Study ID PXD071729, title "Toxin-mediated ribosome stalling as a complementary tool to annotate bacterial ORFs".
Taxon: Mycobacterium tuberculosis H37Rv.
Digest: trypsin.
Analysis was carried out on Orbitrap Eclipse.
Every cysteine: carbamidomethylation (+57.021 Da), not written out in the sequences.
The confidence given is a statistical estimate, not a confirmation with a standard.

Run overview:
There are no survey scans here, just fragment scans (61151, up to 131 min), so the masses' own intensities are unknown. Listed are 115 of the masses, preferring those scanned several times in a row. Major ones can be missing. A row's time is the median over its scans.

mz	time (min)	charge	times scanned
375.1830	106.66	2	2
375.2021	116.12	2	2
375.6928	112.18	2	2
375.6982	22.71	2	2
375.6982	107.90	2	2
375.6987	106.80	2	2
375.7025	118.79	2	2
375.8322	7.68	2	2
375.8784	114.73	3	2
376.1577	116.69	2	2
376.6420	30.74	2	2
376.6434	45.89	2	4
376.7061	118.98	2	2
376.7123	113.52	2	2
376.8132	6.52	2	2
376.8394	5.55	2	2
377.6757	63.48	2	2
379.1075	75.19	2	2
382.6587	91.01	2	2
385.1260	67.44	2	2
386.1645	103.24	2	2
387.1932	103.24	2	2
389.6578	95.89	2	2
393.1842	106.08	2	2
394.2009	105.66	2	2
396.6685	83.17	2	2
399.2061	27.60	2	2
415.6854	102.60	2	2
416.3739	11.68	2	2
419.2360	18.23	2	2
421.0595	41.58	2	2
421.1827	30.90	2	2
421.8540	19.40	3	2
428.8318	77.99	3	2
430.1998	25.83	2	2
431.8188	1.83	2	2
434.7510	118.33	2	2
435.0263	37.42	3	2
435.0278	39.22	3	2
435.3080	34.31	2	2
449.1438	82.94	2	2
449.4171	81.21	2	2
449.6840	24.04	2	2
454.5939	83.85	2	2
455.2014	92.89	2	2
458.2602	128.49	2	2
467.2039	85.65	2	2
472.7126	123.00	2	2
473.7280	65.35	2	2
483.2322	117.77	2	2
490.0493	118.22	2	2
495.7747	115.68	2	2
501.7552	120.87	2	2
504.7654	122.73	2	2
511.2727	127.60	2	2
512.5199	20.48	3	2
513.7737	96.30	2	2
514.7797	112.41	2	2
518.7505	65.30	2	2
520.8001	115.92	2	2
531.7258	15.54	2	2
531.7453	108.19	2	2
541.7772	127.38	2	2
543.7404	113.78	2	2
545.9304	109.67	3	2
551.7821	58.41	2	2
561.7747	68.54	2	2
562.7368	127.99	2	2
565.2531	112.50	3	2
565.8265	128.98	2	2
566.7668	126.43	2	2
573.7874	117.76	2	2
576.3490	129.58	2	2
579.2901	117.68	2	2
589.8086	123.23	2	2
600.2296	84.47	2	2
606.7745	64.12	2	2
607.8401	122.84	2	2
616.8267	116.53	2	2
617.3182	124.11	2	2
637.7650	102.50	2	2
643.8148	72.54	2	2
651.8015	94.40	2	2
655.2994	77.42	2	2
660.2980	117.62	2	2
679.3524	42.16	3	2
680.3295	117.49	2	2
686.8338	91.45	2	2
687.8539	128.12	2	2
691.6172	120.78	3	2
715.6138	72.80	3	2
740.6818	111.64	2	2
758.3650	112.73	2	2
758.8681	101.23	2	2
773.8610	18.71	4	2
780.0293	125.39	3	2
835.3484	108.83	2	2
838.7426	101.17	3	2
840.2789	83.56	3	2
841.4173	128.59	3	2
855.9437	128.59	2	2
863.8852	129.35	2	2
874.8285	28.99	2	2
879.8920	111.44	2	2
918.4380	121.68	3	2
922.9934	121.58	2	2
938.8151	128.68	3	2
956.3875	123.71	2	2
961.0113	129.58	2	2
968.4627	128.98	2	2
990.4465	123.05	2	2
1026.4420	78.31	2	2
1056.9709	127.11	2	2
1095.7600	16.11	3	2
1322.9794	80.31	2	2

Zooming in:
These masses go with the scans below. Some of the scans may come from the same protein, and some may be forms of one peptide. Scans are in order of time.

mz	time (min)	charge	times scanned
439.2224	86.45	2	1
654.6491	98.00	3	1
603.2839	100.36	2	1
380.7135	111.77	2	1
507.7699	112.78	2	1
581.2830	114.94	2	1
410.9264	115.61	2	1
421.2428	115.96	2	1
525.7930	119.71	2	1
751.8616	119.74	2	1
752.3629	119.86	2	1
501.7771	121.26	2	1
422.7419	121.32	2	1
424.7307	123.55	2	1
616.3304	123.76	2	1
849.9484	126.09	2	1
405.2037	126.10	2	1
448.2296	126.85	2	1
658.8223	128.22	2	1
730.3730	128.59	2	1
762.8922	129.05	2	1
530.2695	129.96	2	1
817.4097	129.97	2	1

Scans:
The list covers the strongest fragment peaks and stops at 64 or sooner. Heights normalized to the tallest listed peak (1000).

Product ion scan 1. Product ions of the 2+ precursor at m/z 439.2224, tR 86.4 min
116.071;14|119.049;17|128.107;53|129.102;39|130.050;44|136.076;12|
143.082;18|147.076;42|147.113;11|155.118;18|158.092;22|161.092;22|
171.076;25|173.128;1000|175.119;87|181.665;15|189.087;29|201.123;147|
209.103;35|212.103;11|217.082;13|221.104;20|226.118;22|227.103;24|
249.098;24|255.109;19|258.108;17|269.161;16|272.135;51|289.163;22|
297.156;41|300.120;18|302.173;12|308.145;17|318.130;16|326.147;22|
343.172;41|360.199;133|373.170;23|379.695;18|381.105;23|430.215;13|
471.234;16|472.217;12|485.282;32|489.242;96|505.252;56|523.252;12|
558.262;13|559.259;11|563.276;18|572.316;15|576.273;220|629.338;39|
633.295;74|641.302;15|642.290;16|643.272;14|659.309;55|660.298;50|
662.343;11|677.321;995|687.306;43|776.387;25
Fragment assignments: 175.12 is y1 +R, 289.16 is y2 +N, 360.20 is y3 +A, 489.24 is y4 +E, 576.27 is y5 +S, 677.32 is y6 +T, 776.39 is y7 +V, 201.12 is b2 +TV, 302.17 is b3 +T, 158.09 is y1-NH3, 272.14 is y2-NH3, 343.17 is y3-NH3, 471.23 is y4-H2O, 472.22 is y4-NH3, 558.26 is y5-H2O, 659.31 is y6-H2O, 660.30 is y6-NH3, 379.70 is y7-H2O^2+, 173.13 is a2, 430.22 is prec-H2O^2+, 161.09 is int(TS-CO), 171.08 is int(TS-H2O), 189.09 is int(TS), 217.08 is int(SE), 300.12 is int(TSE-H2O), 318.13 is int(TSE)
Peptide call: TVTSEANR 99%
Source protein: Large ribosomal subunit protein bL17 (rplQ, P9WHD3)

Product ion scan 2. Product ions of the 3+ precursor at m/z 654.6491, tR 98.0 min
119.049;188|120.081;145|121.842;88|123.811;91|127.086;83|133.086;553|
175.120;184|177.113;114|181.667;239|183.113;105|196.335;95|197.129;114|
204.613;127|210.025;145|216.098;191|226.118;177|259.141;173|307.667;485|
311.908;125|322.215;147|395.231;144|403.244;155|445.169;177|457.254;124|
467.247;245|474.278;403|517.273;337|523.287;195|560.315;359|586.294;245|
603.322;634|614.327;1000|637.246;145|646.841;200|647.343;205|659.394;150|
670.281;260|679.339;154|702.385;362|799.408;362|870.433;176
Fragment assignments: 175.12 is y1 +R, 517.27 is y5, 259.14 is y5^2+, 614.33 is y6 +P, 307.67 is y6^2+, 799.41 is y8 +GQ, 216.10 is b3 +SGA, 445.17 is b5 +ND, 670.28 is b7 +PQ
Peptide call: SGANDPQPPEVAGQPPSSAR 90%
Source protein: Possible transcriptional regulatory protein (Possibly TetR-family) (Rv0275c, L7N6A2)

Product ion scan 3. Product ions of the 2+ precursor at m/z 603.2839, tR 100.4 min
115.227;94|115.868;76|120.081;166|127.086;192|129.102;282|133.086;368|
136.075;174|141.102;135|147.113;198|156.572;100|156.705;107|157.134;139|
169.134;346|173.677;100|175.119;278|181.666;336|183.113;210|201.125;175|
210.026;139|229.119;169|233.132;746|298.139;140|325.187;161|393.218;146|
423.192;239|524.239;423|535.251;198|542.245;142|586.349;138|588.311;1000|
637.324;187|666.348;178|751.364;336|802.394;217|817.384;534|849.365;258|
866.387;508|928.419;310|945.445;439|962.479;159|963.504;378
Fragment assignments: nothing assigned
Peptide call: none found

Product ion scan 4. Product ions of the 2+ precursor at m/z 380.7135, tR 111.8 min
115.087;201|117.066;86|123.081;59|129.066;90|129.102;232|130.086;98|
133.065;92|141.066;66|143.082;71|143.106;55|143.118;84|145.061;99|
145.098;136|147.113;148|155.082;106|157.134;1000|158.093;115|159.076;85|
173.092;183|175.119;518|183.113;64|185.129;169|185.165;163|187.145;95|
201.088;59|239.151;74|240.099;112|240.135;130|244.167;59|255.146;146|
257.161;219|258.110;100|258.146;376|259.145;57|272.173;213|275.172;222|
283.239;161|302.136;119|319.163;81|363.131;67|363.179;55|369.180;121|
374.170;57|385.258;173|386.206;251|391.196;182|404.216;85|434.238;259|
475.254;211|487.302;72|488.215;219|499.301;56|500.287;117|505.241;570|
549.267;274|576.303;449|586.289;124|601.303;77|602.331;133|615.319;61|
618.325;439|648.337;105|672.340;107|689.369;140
Fragment assignments: 147.11 is y1 +K, 275.17 is y2 +Q, 404.22 is y3 +E, 475.25 is y4 +A, 576.30 is y5 +T, 185.13 is b2 +AL, 129.10 is y1-H2O, 130.09 is y1-NH3, 257.16 is y2-H2O, 258.15 is y2-NH3, 386.21 is y3-H2O, 157.13 is a2, 302.14 is int(TAE)
Peptide call: ALTAEQK 99%
Source protein: Small ribosomal subunit protein uS15 (rpsO, P9WH55)

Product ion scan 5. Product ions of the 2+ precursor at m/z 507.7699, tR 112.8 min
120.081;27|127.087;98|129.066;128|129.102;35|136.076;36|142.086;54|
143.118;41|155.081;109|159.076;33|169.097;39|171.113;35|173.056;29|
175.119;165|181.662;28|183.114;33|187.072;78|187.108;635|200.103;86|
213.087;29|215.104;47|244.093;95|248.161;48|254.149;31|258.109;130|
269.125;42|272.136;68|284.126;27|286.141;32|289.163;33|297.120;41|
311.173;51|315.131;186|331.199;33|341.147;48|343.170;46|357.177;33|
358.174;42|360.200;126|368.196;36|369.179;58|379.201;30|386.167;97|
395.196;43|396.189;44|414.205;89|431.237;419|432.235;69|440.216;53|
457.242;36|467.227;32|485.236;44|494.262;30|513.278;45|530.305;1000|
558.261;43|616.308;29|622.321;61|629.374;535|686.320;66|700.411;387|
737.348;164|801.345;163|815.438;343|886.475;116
Fragment assignments: 175.12 is y1 +R, 289.16 is y2 +N, 360.20 is y3 +A, 431.24 is y4 +A, 530.31 is y5 +V, 629.37 is y6 +V, 700.41 is y7 +A, 815.44 is y8 +D, 886.48 is y9 +A, 129.07 is b2 +GA, 200.10 is b3 +A, 315.13 is b4 +D, 386.17 is b5 +A, 485.24 is b6 +V, 272.14 is y2-NH3, 343.17 is y3-NH3, 414.21 is y4-NH3, 513.28 is y5-NH3, 297.12 is b4-H2O, 467.23 is b6-H2O, 358.17 is a5, 457.24 is a6, 143.12 is int(AV-CO), 159.08 is int(AD-CO), 171.11 is int(AV), 187.07 is int(AD), 258.11 is int(AAD), 286.14 is int(DAV), 357.18 is int(ADAV)
Peptide call: GAADAVVAANR 99%
Source protein: Acyl-CoA synthetase (A4S10_01764, A0A0E8WRY8)

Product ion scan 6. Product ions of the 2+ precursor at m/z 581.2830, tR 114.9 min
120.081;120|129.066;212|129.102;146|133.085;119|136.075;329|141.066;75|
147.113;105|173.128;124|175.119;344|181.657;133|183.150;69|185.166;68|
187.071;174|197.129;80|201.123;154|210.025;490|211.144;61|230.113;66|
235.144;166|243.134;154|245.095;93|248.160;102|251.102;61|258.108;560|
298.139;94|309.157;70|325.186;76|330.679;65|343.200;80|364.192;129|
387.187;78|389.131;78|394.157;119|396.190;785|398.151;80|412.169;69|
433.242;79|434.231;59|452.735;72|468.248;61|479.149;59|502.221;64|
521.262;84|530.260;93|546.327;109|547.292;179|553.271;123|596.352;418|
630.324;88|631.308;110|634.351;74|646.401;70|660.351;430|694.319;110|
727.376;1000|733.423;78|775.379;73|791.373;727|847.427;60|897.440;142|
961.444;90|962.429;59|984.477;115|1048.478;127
Fragment assignments: 175.12 is y1 +R, 660.35 is y5, 330.68 is y5^2+, 775.38 is y6 +D, 961.44 is y8 +DA, 1048.48 is y9 +S, 201.12 is b2 +IS, 387.19 is b4 +DA, 502.22 is b5 +D, 596.35 is y5-CH4SO, 897.44 is y8-CH4SO, 984.48 is y9-CH4SO, 298.14 is b3-H2O, 173.13 is a2
Peptide call: ISDADPQM(ox)LR 80%; alternatively something else 20%
Source protein: Manganese transport regulator (ideR_2, A0A045JFF4), if the peptide is right

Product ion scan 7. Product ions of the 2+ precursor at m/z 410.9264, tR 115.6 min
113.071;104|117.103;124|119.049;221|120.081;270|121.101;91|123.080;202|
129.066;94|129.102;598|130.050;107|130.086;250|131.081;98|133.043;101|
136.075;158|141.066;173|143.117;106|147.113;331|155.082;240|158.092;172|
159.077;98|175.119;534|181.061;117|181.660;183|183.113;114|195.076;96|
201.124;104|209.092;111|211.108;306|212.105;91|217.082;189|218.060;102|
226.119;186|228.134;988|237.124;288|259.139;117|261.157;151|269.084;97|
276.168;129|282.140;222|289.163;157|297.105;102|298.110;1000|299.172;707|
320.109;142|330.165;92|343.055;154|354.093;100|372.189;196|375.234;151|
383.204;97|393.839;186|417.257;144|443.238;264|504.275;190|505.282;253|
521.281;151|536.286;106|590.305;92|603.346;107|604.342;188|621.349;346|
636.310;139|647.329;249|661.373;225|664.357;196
Fragment assignments: nothing assigned
Peptide call: none found

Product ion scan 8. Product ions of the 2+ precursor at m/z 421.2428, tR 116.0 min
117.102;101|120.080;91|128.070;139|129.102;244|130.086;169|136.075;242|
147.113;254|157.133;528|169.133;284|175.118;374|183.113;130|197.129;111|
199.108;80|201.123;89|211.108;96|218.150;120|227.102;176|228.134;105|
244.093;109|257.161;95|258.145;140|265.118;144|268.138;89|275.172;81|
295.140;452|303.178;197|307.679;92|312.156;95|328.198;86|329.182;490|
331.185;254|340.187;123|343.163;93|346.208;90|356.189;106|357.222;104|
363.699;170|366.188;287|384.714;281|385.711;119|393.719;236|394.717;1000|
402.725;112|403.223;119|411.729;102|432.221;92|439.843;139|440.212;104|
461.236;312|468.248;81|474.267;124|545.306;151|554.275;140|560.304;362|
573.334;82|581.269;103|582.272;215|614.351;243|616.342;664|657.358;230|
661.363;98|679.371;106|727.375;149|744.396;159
Fragment assignments: 175.12 is y1 +R, 403.22 is y3 +LD, 227.10 is b2 +PE, 340.19 is b3 +L, 199.11 is a2
Peptide call: PELVLDR 60%; alternatively something else 40%

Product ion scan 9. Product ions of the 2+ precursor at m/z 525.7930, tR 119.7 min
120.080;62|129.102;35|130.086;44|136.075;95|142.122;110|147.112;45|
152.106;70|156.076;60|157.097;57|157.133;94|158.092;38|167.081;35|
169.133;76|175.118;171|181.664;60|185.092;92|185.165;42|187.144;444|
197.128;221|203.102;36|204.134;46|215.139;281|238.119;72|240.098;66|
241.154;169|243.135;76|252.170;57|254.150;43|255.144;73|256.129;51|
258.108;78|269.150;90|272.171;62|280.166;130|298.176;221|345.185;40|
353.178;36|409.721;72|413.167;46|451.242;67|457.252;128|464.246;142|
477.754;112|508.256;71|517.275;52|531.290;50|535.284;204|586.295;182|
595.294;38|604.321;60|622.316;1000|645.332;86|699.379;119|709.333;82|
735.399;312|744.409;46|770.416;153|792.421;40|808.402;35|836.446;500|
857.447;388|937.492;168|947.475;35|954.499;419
Fragment assignments: 175.12 is y1 +R, 464.25 is y4 +STT, 535.28 is y5 +A, 622.32 is y6 +S, 735.40 is y7 +I, 836.45 is y8 +T, 937.49 is y9 +T, 215.14 is b2 +LT, 158.09 is y1-NH3, 409.72 is y8-H2O^2+, 197.13 is b2-H2O, 298.18 is b3-H2O, 187.14 is a2, 517.28 is prec-NH3^2+, 185.09 is int(TT-H2O), 203.10 is int(TT)
Peptide call: LTTISASTTR 99%
Source protein: Putative diacyglycerol O-acyltransferase Rv2285 (Rv2285, P9WKB5)

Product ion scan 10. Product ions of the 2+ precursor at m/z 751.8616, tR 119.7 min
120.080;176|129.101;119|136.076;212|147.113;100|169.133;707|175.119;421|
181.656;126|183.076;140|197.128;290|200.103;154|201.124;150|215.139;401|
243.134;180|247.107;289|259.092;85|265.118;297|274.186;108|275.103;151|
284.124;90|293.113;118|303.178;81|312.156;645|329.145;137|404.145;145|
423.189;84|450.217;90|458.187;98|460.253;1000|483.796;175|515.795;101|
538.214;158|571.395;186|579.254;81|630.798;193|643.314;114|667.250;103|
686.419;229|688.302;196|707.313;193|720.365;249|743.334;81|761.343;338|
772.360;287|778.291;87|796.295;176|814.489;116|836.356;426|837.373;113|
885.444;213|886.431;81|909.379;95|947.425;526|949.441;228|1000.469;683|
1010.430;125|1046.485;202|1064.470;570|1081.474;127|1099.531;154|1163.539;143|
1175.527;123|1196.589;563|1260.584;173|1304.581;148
Fragment assignments: 175.12 is y1 +R, 303.18 is y2 +Q, 450.22 is y3 +M(ox), 579.25 is y4 +E, 707.31 is y5 +Q, 836.36 is y6 +E, 949.44 is y7 +I, 1064.47 is y8 +D, 1163.54 is y9 +V, 1260.58 is y10 +P, 630.80 is y10^2+, 243.13 is b2 +IE, 643.31 is y5-CH4SO, 772.36 is y6-CH4SO, 885.44 is y7-CH4SO, 1000.47 is y8-CH4SO, 1099.53 is y9-CH4SO, 1196.59 is y10-CH4SO, 215.14 is a2, 312.16 is int(PVD)
Peptide call: IEPVDIEQEM(ox)QR 99%
Source protein: DNA gyrase subunit A (gyrA, P9WG47)
Probable co-eluting peptide: AQEEVWGEDPSTR/2 at m/z 752.34, with 200.10 is b2, 329.15 is b3, 458.19 is b4, 460.25 is y4, 743.33 is b6, 761.34 is y7, 947.43 is y8, 1046.49 is y9, 1175.53 is y10, 1304.58 is y11

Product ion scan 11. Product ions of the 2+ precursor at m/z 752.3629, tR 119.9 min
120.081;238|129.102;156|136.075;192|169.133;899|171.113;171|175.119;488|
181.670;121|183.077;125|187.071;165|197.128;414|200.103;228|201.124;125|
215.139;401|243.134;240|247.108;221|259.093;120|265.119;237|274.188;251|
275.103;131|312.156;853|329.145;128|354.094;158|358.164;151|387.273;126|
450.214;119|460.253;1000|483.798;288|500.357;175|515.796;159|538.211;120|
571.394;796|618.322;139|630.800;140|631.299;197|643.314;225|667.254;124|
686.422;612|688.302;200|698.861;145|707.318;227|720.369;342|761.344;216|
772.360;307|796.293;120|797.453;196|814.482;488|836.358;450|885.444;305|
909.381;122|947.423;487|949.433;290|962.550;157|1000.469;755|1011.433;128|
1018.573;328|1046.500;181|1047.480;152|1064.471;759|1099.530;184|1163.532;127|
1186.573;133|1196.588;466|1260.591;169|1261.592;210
Fragment assignments: 175.12 is y1 +R, 450.21 is y3 +M(ox)Q, 707.32 is y5 +QE, 836.36 is y6 +E, 1064.47 is y8 +DI, 1163.53 is y9 +V, 1260.59 is y10 +P, 630.80 is y10^2+, 243.13 is b2 +IE, 643.31 is y5-CH4SO, 772.36 is y6-CH4SO, 885.44 is y7-CH4SO, 1000.47 is y8-CH4SO, 1196.59 is y10-CH4SO, 215.14 is a2, 631.30 is y10^2+ isotope, 1261.59 is y10 isotope
Peptide call: IEPVDIEQEM(ox)QR picked at isotope +1 99%
Source protein: DNA gyrase subunit A (gyrA, P9WG47)

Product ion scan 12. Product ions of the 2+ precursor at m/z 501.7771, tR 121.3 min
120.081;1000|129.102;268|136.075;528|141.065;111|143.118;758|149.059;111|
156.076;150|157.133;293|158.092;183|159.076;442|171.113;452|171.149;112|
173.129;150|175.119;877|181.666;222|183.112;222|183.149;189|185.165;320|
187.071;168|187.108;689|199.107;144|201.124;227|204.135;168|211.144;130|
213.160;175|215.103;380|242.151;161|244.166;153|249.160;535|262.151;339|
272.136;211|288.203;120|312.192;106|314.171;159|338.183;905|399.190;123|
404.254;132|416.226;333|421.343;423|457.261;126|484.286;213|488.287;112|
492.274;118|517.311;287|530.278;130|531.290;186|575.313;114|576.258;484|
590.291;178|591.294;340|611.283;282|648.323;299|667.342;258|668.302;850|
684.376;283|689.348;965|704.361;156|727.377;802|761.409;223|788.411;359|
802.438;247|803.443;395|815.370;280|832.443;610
Fragment assignments: 204.14 is y2 +GK, 404.25 is y4 +TV, 648.32 is y6 +ED, 761.41 is y7 +I, 832.44 is y8 +A, 171.11 is b2 +AV, 242.15 is b3 +A, 484.29 is b5 +IE, 129.10 is y1-H2O, 187.11 is y2-NH3, 457.26 is y9-H2O^2+, 143.12 is a2
Peptide call: AVAIEDTVGK 99%
Source protein: Probable cation-transporting ATPase G (ctpG, P9WPS7)
Probable co-eluting peptide: DVVLCPGSR/2 at m/z 501.76, with 175.12 is y1, 215.10 is b2, 262.15 is y2, 314.17 is b3, 416.23 is y4, 576.26 is y5, 689.35 is y6, 788.41 is y7

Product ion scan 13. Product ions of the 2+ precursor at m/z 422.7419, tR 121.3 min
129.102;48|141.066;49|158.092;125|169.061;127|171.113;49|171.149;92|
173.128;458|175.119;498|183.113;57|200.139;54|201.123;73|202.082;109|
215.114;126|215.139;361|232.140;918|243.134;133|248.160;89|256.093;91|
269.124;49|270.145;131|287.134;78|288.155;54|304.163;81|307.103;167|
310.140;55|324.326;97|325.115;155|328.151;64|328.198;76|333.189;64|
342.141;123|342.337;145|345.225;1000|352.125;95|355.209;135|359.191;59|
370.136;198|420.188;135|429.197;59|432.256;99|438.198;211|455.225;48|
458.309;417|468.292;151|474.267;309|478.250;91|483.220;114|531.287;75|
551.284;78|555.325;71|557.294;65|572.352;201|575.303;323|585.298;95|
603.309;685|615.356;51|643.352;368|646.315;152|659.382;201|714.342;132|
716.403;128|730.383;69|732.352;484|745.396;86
Fragment assignments: 248.16 is y2 +TK, 478.25 is y4 +TE, 575.30 is y5 +P, 288.16 is y5^2+, 359.19 is y3-H2O, 557.29 is y5-H2O, 129.10 is a2
Peptide call: VGIPTETK 90%
Source protein: Alanine dehydrogenase (ald, P9WQB1)
Probable co-eluting peptide: LEEGIER/2 at m/z 423.22, with 175.12 is y1, 243.13 is b2, 304.16 is y2, 429.20 is b4, 474.27 is y4, 603.31 is y5, 732.35 is y6

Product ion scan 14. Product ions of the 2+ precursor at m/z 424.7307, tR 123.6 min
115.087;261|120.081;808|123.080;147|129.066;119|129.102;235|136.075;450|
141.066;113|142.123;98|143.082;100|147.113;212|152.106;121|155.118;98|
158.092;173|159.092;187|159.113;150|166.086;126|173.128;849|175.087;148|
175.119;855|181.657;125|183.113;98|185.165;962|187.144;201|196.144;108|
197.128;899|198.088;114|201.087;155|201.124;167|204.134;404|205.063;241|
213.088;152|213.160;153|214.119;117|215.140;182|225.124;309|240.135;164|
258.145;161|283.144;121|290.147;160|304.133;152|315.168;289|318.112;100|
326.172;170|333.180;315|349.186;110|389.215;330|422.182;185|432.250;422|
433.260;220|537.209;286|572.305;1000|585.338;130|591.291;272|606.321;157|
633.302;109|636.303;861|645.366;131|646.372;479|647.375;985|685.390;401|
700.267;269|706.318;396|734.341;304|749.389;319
Fragment assignments: 147.11 is y1 +K, 204.13 is y2 +G, 333.18 is y3 +E, 432.25 is y4 +V, 290.15 is y5^2+ +M(ox), 636.30 is y6 +G, 749.39 is y7 +L, 213.16 is b2 +VL, 129.10 is y1-H2O, 315.17 is y3-H2O, 258.15 is y5-CH4SO^2+, 572.31 is y6-CH4SO, 685.39 is y7-CH4SO, 185.17 is a2, 304.13 is int(GM(ox)V)
Peptide call: VLGM(ox)VEGK 99%
Source protein: Iron-dependent extradiol dioxygenase (hsaC, P9WNW7)

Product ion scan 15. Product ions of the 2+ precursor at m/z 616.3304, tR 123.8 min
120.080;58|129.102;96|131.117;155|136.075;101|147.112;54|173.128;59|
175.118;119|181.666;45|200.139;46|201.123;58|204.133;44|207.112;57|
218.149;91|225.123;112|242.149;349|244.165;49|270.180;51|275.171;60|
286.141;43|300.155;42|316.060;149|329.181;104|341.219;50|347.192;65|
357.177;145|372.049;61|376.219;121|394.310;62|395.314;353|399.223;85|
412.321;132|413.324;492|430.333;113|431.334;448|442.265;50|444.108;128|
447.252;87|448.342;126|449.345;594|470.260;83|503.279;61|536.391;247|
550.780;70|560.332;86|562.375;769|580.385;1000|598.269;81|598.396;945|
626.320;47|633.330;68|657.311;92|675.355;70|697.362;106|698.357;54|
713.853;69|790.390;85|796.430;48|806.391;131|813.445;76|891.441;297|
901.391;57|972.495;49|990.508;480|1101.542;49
Fragment assignments: 147.11 is y1 +K, 204.13 is y2 +G, 275.17 is y3 +A, 376.22 is y4 +T, 447.25 is y5 +A, 560.33 is y6 +L, 790.39 is y8 +DD, 891.44 is y9 +T, 990.51 is y10 +V, 242.15 is b2 +LQ, 341.22 is b3 +V, 442.27 is b4 +T, 129.10 is y1-H2O, 329.18 is y7-H2O^2+, 972.50 is y10-H2O, 1101.54 is y11-NH3, 550.78 is y11-H2O^2+, 225.12 is b2-NH3, 300.16 is int(DLA)
Peptide call: LQVTDDLATAGK 99%
Source protein: RNA helicase (rhlE, O05855)

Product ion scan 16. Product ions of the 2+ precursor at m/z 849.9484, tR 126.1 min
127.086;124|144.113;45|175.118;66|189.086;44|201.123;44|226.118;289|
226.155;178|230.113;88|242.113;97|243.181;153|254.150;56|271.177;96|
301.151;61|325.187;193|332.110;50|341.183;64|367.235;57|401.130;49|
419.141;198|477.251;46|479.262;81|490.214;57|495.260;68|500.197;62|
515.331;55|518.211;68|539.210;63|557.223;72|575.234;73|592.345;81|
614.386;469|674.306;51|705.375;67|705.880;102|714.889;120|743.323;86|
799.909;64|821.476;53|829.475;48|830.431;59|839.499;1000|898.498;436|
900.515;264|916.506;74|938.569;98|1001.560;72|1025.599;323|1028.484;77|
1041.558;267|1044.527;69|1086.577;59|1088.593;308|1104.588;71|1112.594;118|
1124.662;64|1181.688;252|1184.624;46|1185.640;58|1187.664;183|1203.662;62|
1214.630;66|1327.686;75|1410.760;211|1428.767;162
Fragment assignments: 614.39 is y6, 839.50 is y9 +PGA, 938.57 is y10 +V, 1025.60 is y11 +S, 1124.66 is y12 +V, 1181.69 is y13 +G, 189.09 is b2 +ST, 419.14 is b4 +DD, 518.21 is b5 +V, 575.23 is b6 +G, 674.31 is b7 +V, 821.48 is y9-H2O, 401.13 is b4-H2O, 500.20 is b5-H2O, 557.22 is b6-H2O, 743.32 is b8-H2O, 490.21 is a5, 226.12 is int(PGA), 254.15 is int(VPG), 325.19 is int(VPGA), 332.11 is int(TDD), 341.18 is int(SVPG), 367.24 is int(PGVL), 479.26 is int(PGAPGV)
Peptide call: STDDVGVSVPGAPGVLTK 90%
Source protein: Bifunctional (p)ppGpp synthase/hydrolase RelA (relA, P9WHG9)

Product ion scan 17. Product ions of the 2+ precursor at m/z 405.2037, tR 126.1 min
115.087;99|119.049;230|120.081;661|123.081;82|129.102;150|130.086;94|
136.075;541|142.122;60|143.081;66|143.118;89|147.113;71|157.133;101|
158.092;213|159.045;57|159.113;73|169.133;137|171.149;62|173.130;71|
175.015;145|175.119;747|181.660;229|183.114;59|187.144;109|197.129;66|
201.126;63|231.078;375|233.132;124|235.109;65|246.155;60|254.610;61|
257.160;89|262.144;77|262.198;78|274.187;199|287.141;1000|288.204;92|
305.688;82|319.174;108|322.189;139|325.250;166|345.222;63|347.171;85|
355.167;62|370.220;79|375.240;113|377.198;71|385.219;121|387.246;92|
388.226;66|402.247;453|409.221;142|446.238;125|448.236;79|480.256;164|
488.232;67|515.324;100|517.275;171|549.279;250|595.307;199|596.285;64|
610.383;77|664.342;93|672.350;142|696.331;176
Fragment assignments: 175.12 is y1 +R, 246.16 is y2 +A, 377.20 is y3 +M, 448.24 is y4 +A, 549.28 is y5 +T, 158.09 is y1-NH3, 197.13 is b2-CH4SO, 233.13 is a2
Peptide call: M(ox)ITAMAR 99%
Source protein: Bifunctional (p)ppGpp synthase/hydrolase RelA (relA, P9WHG9)

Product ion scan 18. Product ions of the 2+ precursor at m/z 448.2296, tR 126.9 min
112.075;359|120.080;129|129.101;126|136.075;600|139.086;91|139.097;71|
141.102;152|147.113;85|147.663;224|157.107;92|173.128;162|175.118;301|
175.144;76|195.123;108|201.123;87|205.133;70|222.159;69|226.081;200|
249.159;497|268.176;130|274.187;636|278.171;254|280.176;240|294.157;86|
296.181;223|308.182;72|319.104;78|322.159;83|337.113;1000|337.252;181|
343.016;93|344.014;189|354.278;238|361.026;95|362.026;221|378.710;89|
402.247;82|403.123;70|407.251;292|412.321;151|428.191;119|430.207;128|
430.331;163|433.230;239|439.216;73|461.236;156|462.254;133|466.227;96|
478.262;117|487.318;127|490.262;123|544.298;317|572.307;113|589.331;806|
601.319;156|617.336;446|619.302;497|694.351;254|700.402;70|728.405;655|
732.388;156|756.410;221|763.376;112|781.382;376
Fragment assignments: 175.12 is y1 +R, 274.19 is y2 +V, 490.26 is y4 +TD, 619.30 is y5 +E, 732.39 is y6 +I, 157.11 is y1-H2O, 249.16 is a2, 136.08 is Y immonium
Peptide call: YIETDVR 95%
Source protein: Probable glycerophosphodiester phosphodiesterase 2 (glpQ2, O07244)

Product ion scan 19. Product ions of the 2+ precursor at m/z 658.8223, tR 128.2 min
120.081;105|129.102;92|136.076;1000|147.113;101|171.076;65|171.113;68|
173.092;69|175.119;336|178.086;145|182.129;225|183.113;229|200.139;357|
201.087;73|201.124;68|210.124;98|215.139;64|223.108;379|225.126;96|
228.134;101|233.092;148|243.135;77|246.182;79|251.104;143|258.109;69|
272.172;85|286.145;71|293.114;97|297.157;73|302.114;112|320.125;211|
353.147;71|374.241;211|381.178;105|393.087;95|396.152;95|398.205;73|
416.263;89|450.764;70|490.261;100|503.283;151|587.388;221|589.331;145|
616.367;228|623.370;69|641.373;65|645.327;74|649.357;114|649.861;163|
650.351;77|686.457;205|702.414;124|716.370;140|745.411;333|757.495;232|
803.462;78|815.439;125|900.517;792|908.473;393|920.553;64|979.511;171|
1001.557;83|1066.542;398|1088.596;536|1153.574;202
Fragment assignments: 147.11 is y1 +K, 246.18 is y2 +V, 374.24 is y4 +GA, 503.28 is y5 +E, 616.37 is y6 +L, 745.41 is y7 +E, 908.47 is y8 +Y, 979.51 is y9 +A, 490.26 is y9^2+, 1066.54 is y10 +S, 1153.57 is y11 +S, 251.10 is b2 +YS, 129.10 is y1-H2O, 233.09 is b2-H2O, 320.13 is b3-H2O, 223.11 is a2, 228.13 is int(GAV), 258.11 is int(EGA), 136.08 is Y immonium
Peptide call: YSSAYELEGAVK 99%
Source protein: Alanine dehydrogenase (ald, P9WQB1)

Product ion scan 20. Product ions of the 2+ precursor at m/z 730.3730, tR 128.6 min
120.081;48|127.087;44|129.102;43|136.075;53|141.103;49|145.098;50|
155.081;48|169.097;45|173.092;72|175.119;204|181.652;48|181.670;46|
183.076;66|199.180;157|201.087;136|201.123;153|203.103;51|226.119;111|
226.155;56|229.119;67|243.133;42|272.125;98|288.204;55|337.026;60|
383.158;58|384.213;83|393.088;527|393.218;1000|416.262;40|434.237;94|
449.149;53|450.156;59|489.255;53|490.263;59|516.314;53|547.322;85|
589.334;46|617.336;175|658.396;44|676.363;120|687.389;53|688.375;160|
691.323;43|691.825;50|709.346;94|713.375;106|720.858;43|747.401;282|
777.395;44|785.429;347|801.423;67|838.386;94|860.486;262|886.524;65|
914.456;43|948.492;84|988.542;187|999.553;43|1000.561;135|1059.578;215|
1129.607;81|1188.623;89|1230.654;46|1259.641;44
Fragment assignments: 175.12 is y1 +R, 434.24 is y4 +ATS, 547.32 is y5 +L, 676.36 is y6 +E, 747.40 is y7 +A, 860.49 is y8 +L, 988.54 is y9 +Q, 1059.58 is y10 +A, 1188.62 is y11 +E, 201.09 is b2 +EA, 272.13 is b3 +A, 183.08 is b2-H2O, 383.16 is b4-H2O, 173.09 is a2
Peptide call: EAAEAQLAELATSR 99%
Source protein: Uncharacterized protein Rv1148c (Rv1148c, P9WM55) (or a close relative)

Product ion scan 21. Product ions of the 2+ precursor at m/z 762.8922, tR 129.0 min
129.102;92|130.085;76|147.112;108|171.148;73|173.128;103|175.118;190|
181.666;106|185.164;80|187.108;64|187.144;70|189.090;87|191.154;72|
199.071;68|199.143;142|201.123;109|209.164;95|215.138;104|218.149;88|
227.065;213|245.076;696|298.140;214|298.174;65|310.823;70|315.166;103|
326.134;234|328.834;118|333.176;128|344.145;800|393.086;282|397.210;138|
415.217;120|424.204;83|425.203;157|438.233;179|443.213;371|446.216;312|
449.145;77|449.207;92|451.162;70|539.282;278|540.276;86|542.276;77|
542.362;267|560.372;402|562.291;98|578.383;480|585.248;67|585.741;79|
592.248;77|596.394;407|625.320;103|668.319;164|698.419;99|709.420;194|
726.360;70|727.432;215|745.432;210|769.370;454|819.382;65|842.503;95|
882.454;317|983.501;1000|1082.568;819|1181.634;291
Fragment assignments: 147.11 is y1 +K, 218.15 is y2 +A, 438.23 is y4 +GY, 539.28 is y5 +T, 668.32 is y6 +E, 769.37 is y7 +T, 882.45 is y8 +I, 983.50 is y9 +T, 1082.57 is y10 +V, 1181.63 is y11 +V, 245.08 is b2 +ED, 344.15 is b3 +V, 443.21 is b4 +V, 542.28 is b5 +V, 129.10 is y1-H2O, 130.09 is y1-NH3, 201.12 is y2-NH3, 227.07 is b2-H2O, 326.13 is b3-H2O, 425.20 is b4-H2O, 625.32 is b6-H2O, 415.22 is a4, 171.15 is int(VV-CO), 187.14 is int(TI-CO), 199.14 is int(VV), 215.14 is int(TI)
Peptide call: EDVVVTITETGYAK 99%
Source protein: DNA gyrase subunit A (gyrA, P9WG47)

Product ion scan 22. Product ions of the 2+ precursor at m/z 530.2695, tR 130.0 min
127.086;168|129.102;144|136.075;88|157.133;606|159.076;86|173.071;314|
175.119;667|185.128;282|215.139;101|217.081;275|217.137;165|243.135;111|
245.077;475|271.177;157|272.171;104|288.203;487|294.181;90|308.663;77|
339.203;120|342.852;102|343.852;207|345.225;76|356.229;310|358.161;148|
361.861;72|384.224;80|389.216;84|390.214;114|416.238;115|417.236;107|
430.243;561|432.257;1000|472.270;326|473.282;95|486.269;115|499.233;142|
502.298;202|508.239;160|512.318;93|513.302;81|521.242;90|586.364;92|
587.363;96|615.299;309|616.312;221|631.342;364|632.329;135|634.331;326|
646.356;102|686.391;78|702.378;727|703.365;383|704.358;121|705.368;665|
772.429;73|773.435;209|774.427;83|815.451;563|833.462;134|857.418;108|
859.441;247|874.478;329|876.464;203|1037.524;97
Fragment assignments: 175.12 is y1 +R, 389.22 is y3 +VD, 502.30 is y4 +I, 631.34 is y5 +E, 702.38 is y6 +A, 245.08 is b2 +DE, 358.16 is b3 +L, 217.08 is a2
Peptide call: DELAEIVDR 99%
Source protein: DNA gyrase subunit A (gyrA, P9WG47)

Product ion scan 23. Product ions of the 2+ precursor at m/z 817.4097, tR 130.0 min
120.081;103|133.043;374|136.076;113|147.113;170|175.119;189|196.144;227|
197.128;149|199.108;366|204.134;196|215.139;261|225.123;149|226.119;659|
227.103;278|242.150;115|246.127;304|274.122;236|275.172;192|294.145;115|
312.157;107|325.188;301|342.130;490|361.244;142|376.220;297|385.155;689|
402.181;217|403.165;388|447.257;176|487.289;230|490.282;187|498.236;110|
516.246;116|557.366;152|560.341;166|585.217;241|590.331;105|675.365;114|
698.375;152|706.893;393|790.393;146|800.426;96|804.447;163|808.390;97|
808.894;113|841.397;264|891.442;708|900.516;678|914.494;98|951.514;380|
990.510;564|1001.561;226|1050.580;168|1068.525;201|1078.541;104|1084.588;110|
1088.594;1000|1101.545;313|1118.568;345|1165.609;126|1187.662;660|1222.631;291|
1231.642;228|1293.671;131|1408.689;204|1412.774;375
Relative to scan 15, this peptide measures about 402.16 Da heavier. Shared peaks include scan 15's y2, y3, y4, y5, y6, y8, y9 and y10.
Fragment assignments: 147.11 is y1 +K, 204.13 is y2 +G, 275.17 is y3 +A, 376.22 is y4 +T, 447.26 is y5 +A, 560.34 is y6 +L, 675.37 is y7 +D, 790.39 is y8 +D, 891.44 is y9 +T, 990.51 is y10 +V, 1118.57 is y11 +Q, 1231.64 is y12 +L, 403.17 is b3 +ELC, 516.25 is b4 +L, 1101.55 is y11-NH3, 225.12 is b2-H2O, 385.16 is b3-H2O, 498.24 is b4-H2O, 215.14 is a2, 808.89 is prec-NH3^2+, 402.18 is int(CLQ), 133.04 is C(cam) immonium
Peptide call: ELCLQVTDDLATAGK 99%
Source protein: RNA helicase (rhlE, O05855)

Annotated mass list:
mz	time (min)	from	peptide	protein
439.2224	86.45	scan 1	TVTSEANR	rplQ
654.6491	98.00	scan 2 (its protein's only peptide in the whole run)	SGANDPQPPEVAGQPPSSAR	Possible transcriptional regulatory protein (Possibly TetR-family) (L7N6A2) (rests on one peptide)
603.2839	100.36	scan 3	no label	-
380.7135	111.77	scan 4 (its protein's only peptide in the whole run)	ALTAEQK	rpsO (rests on one peptide)
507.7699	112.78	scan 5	GAADAVVAANR	Acyl-CoA synthetase (A0A0E8WRY8)
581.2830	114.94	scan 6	ISDADPQM(ox)LR (uncertain)	Manganese transport regulator (A0A045JFF4), if the peptide is right
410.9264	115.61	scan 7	no label	-
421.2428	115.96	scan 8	PELVLDR (uncertain)	-
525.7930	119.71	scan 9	LTTISASTTR	Rv2285
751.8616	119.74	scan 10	IEPVDIEQEM(ox)QR	gyrA
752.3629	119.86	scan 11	IEPVDIEQEM(ox)QR picked at isotope +1	gyrA
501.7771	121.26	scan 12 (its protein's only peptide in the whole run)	AVAIEDTVGK	ctpG (rests on one peptide)
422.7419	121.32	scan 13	VGIPTETK	ald
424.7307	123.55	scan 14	VLGM(ox)VEGK	hsaC
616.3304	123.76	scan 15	LQVTDDLATAGK	rhlE
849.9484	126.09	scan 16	STDDVGVSVPGAPGVLTK	relA
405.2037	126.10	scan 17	M(ox)ITAMAR	relA
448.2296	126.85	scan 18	YIETDVR	glpQ2
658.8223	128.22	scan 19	YSSAYELEGAVK	ald
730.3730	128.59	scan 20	EAAEAQLAELATSR	Rv1148c (or a close relative)
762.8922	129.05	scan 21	EDVVVTITETGYAK	gyrA
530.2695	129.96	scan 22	DELAEIVDR	gyrA
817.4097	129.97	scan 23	ELCLQVTDDLATAGK	rhlE

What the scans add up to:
- Scans 10, 11, 21 and 22: 3 peptides of DNA gyrase subunit A (gyrA, P9WG47). These scans cover residues 15-26, 481-489 and 514-527 of its 838 residues.
- Scans 13 and 19: 2 peptides of Alanine dehydrogenase (ald, P9WQB1). These scans cover residues 3-10 and 219-230 of its 371 residues.
- Scans 15 and 23: 2 peptides of RNA helicase (rhlE, O05855). These scans cover residues 95-109 of its 527 residues.
- Scans 16 and 17: 2 peptides of Bifunctional (p)ppGpp synthase/hydrolase RelA (relA, P9WHG9). These scans cover residues 128-134 and 586-603 of its 738 residues.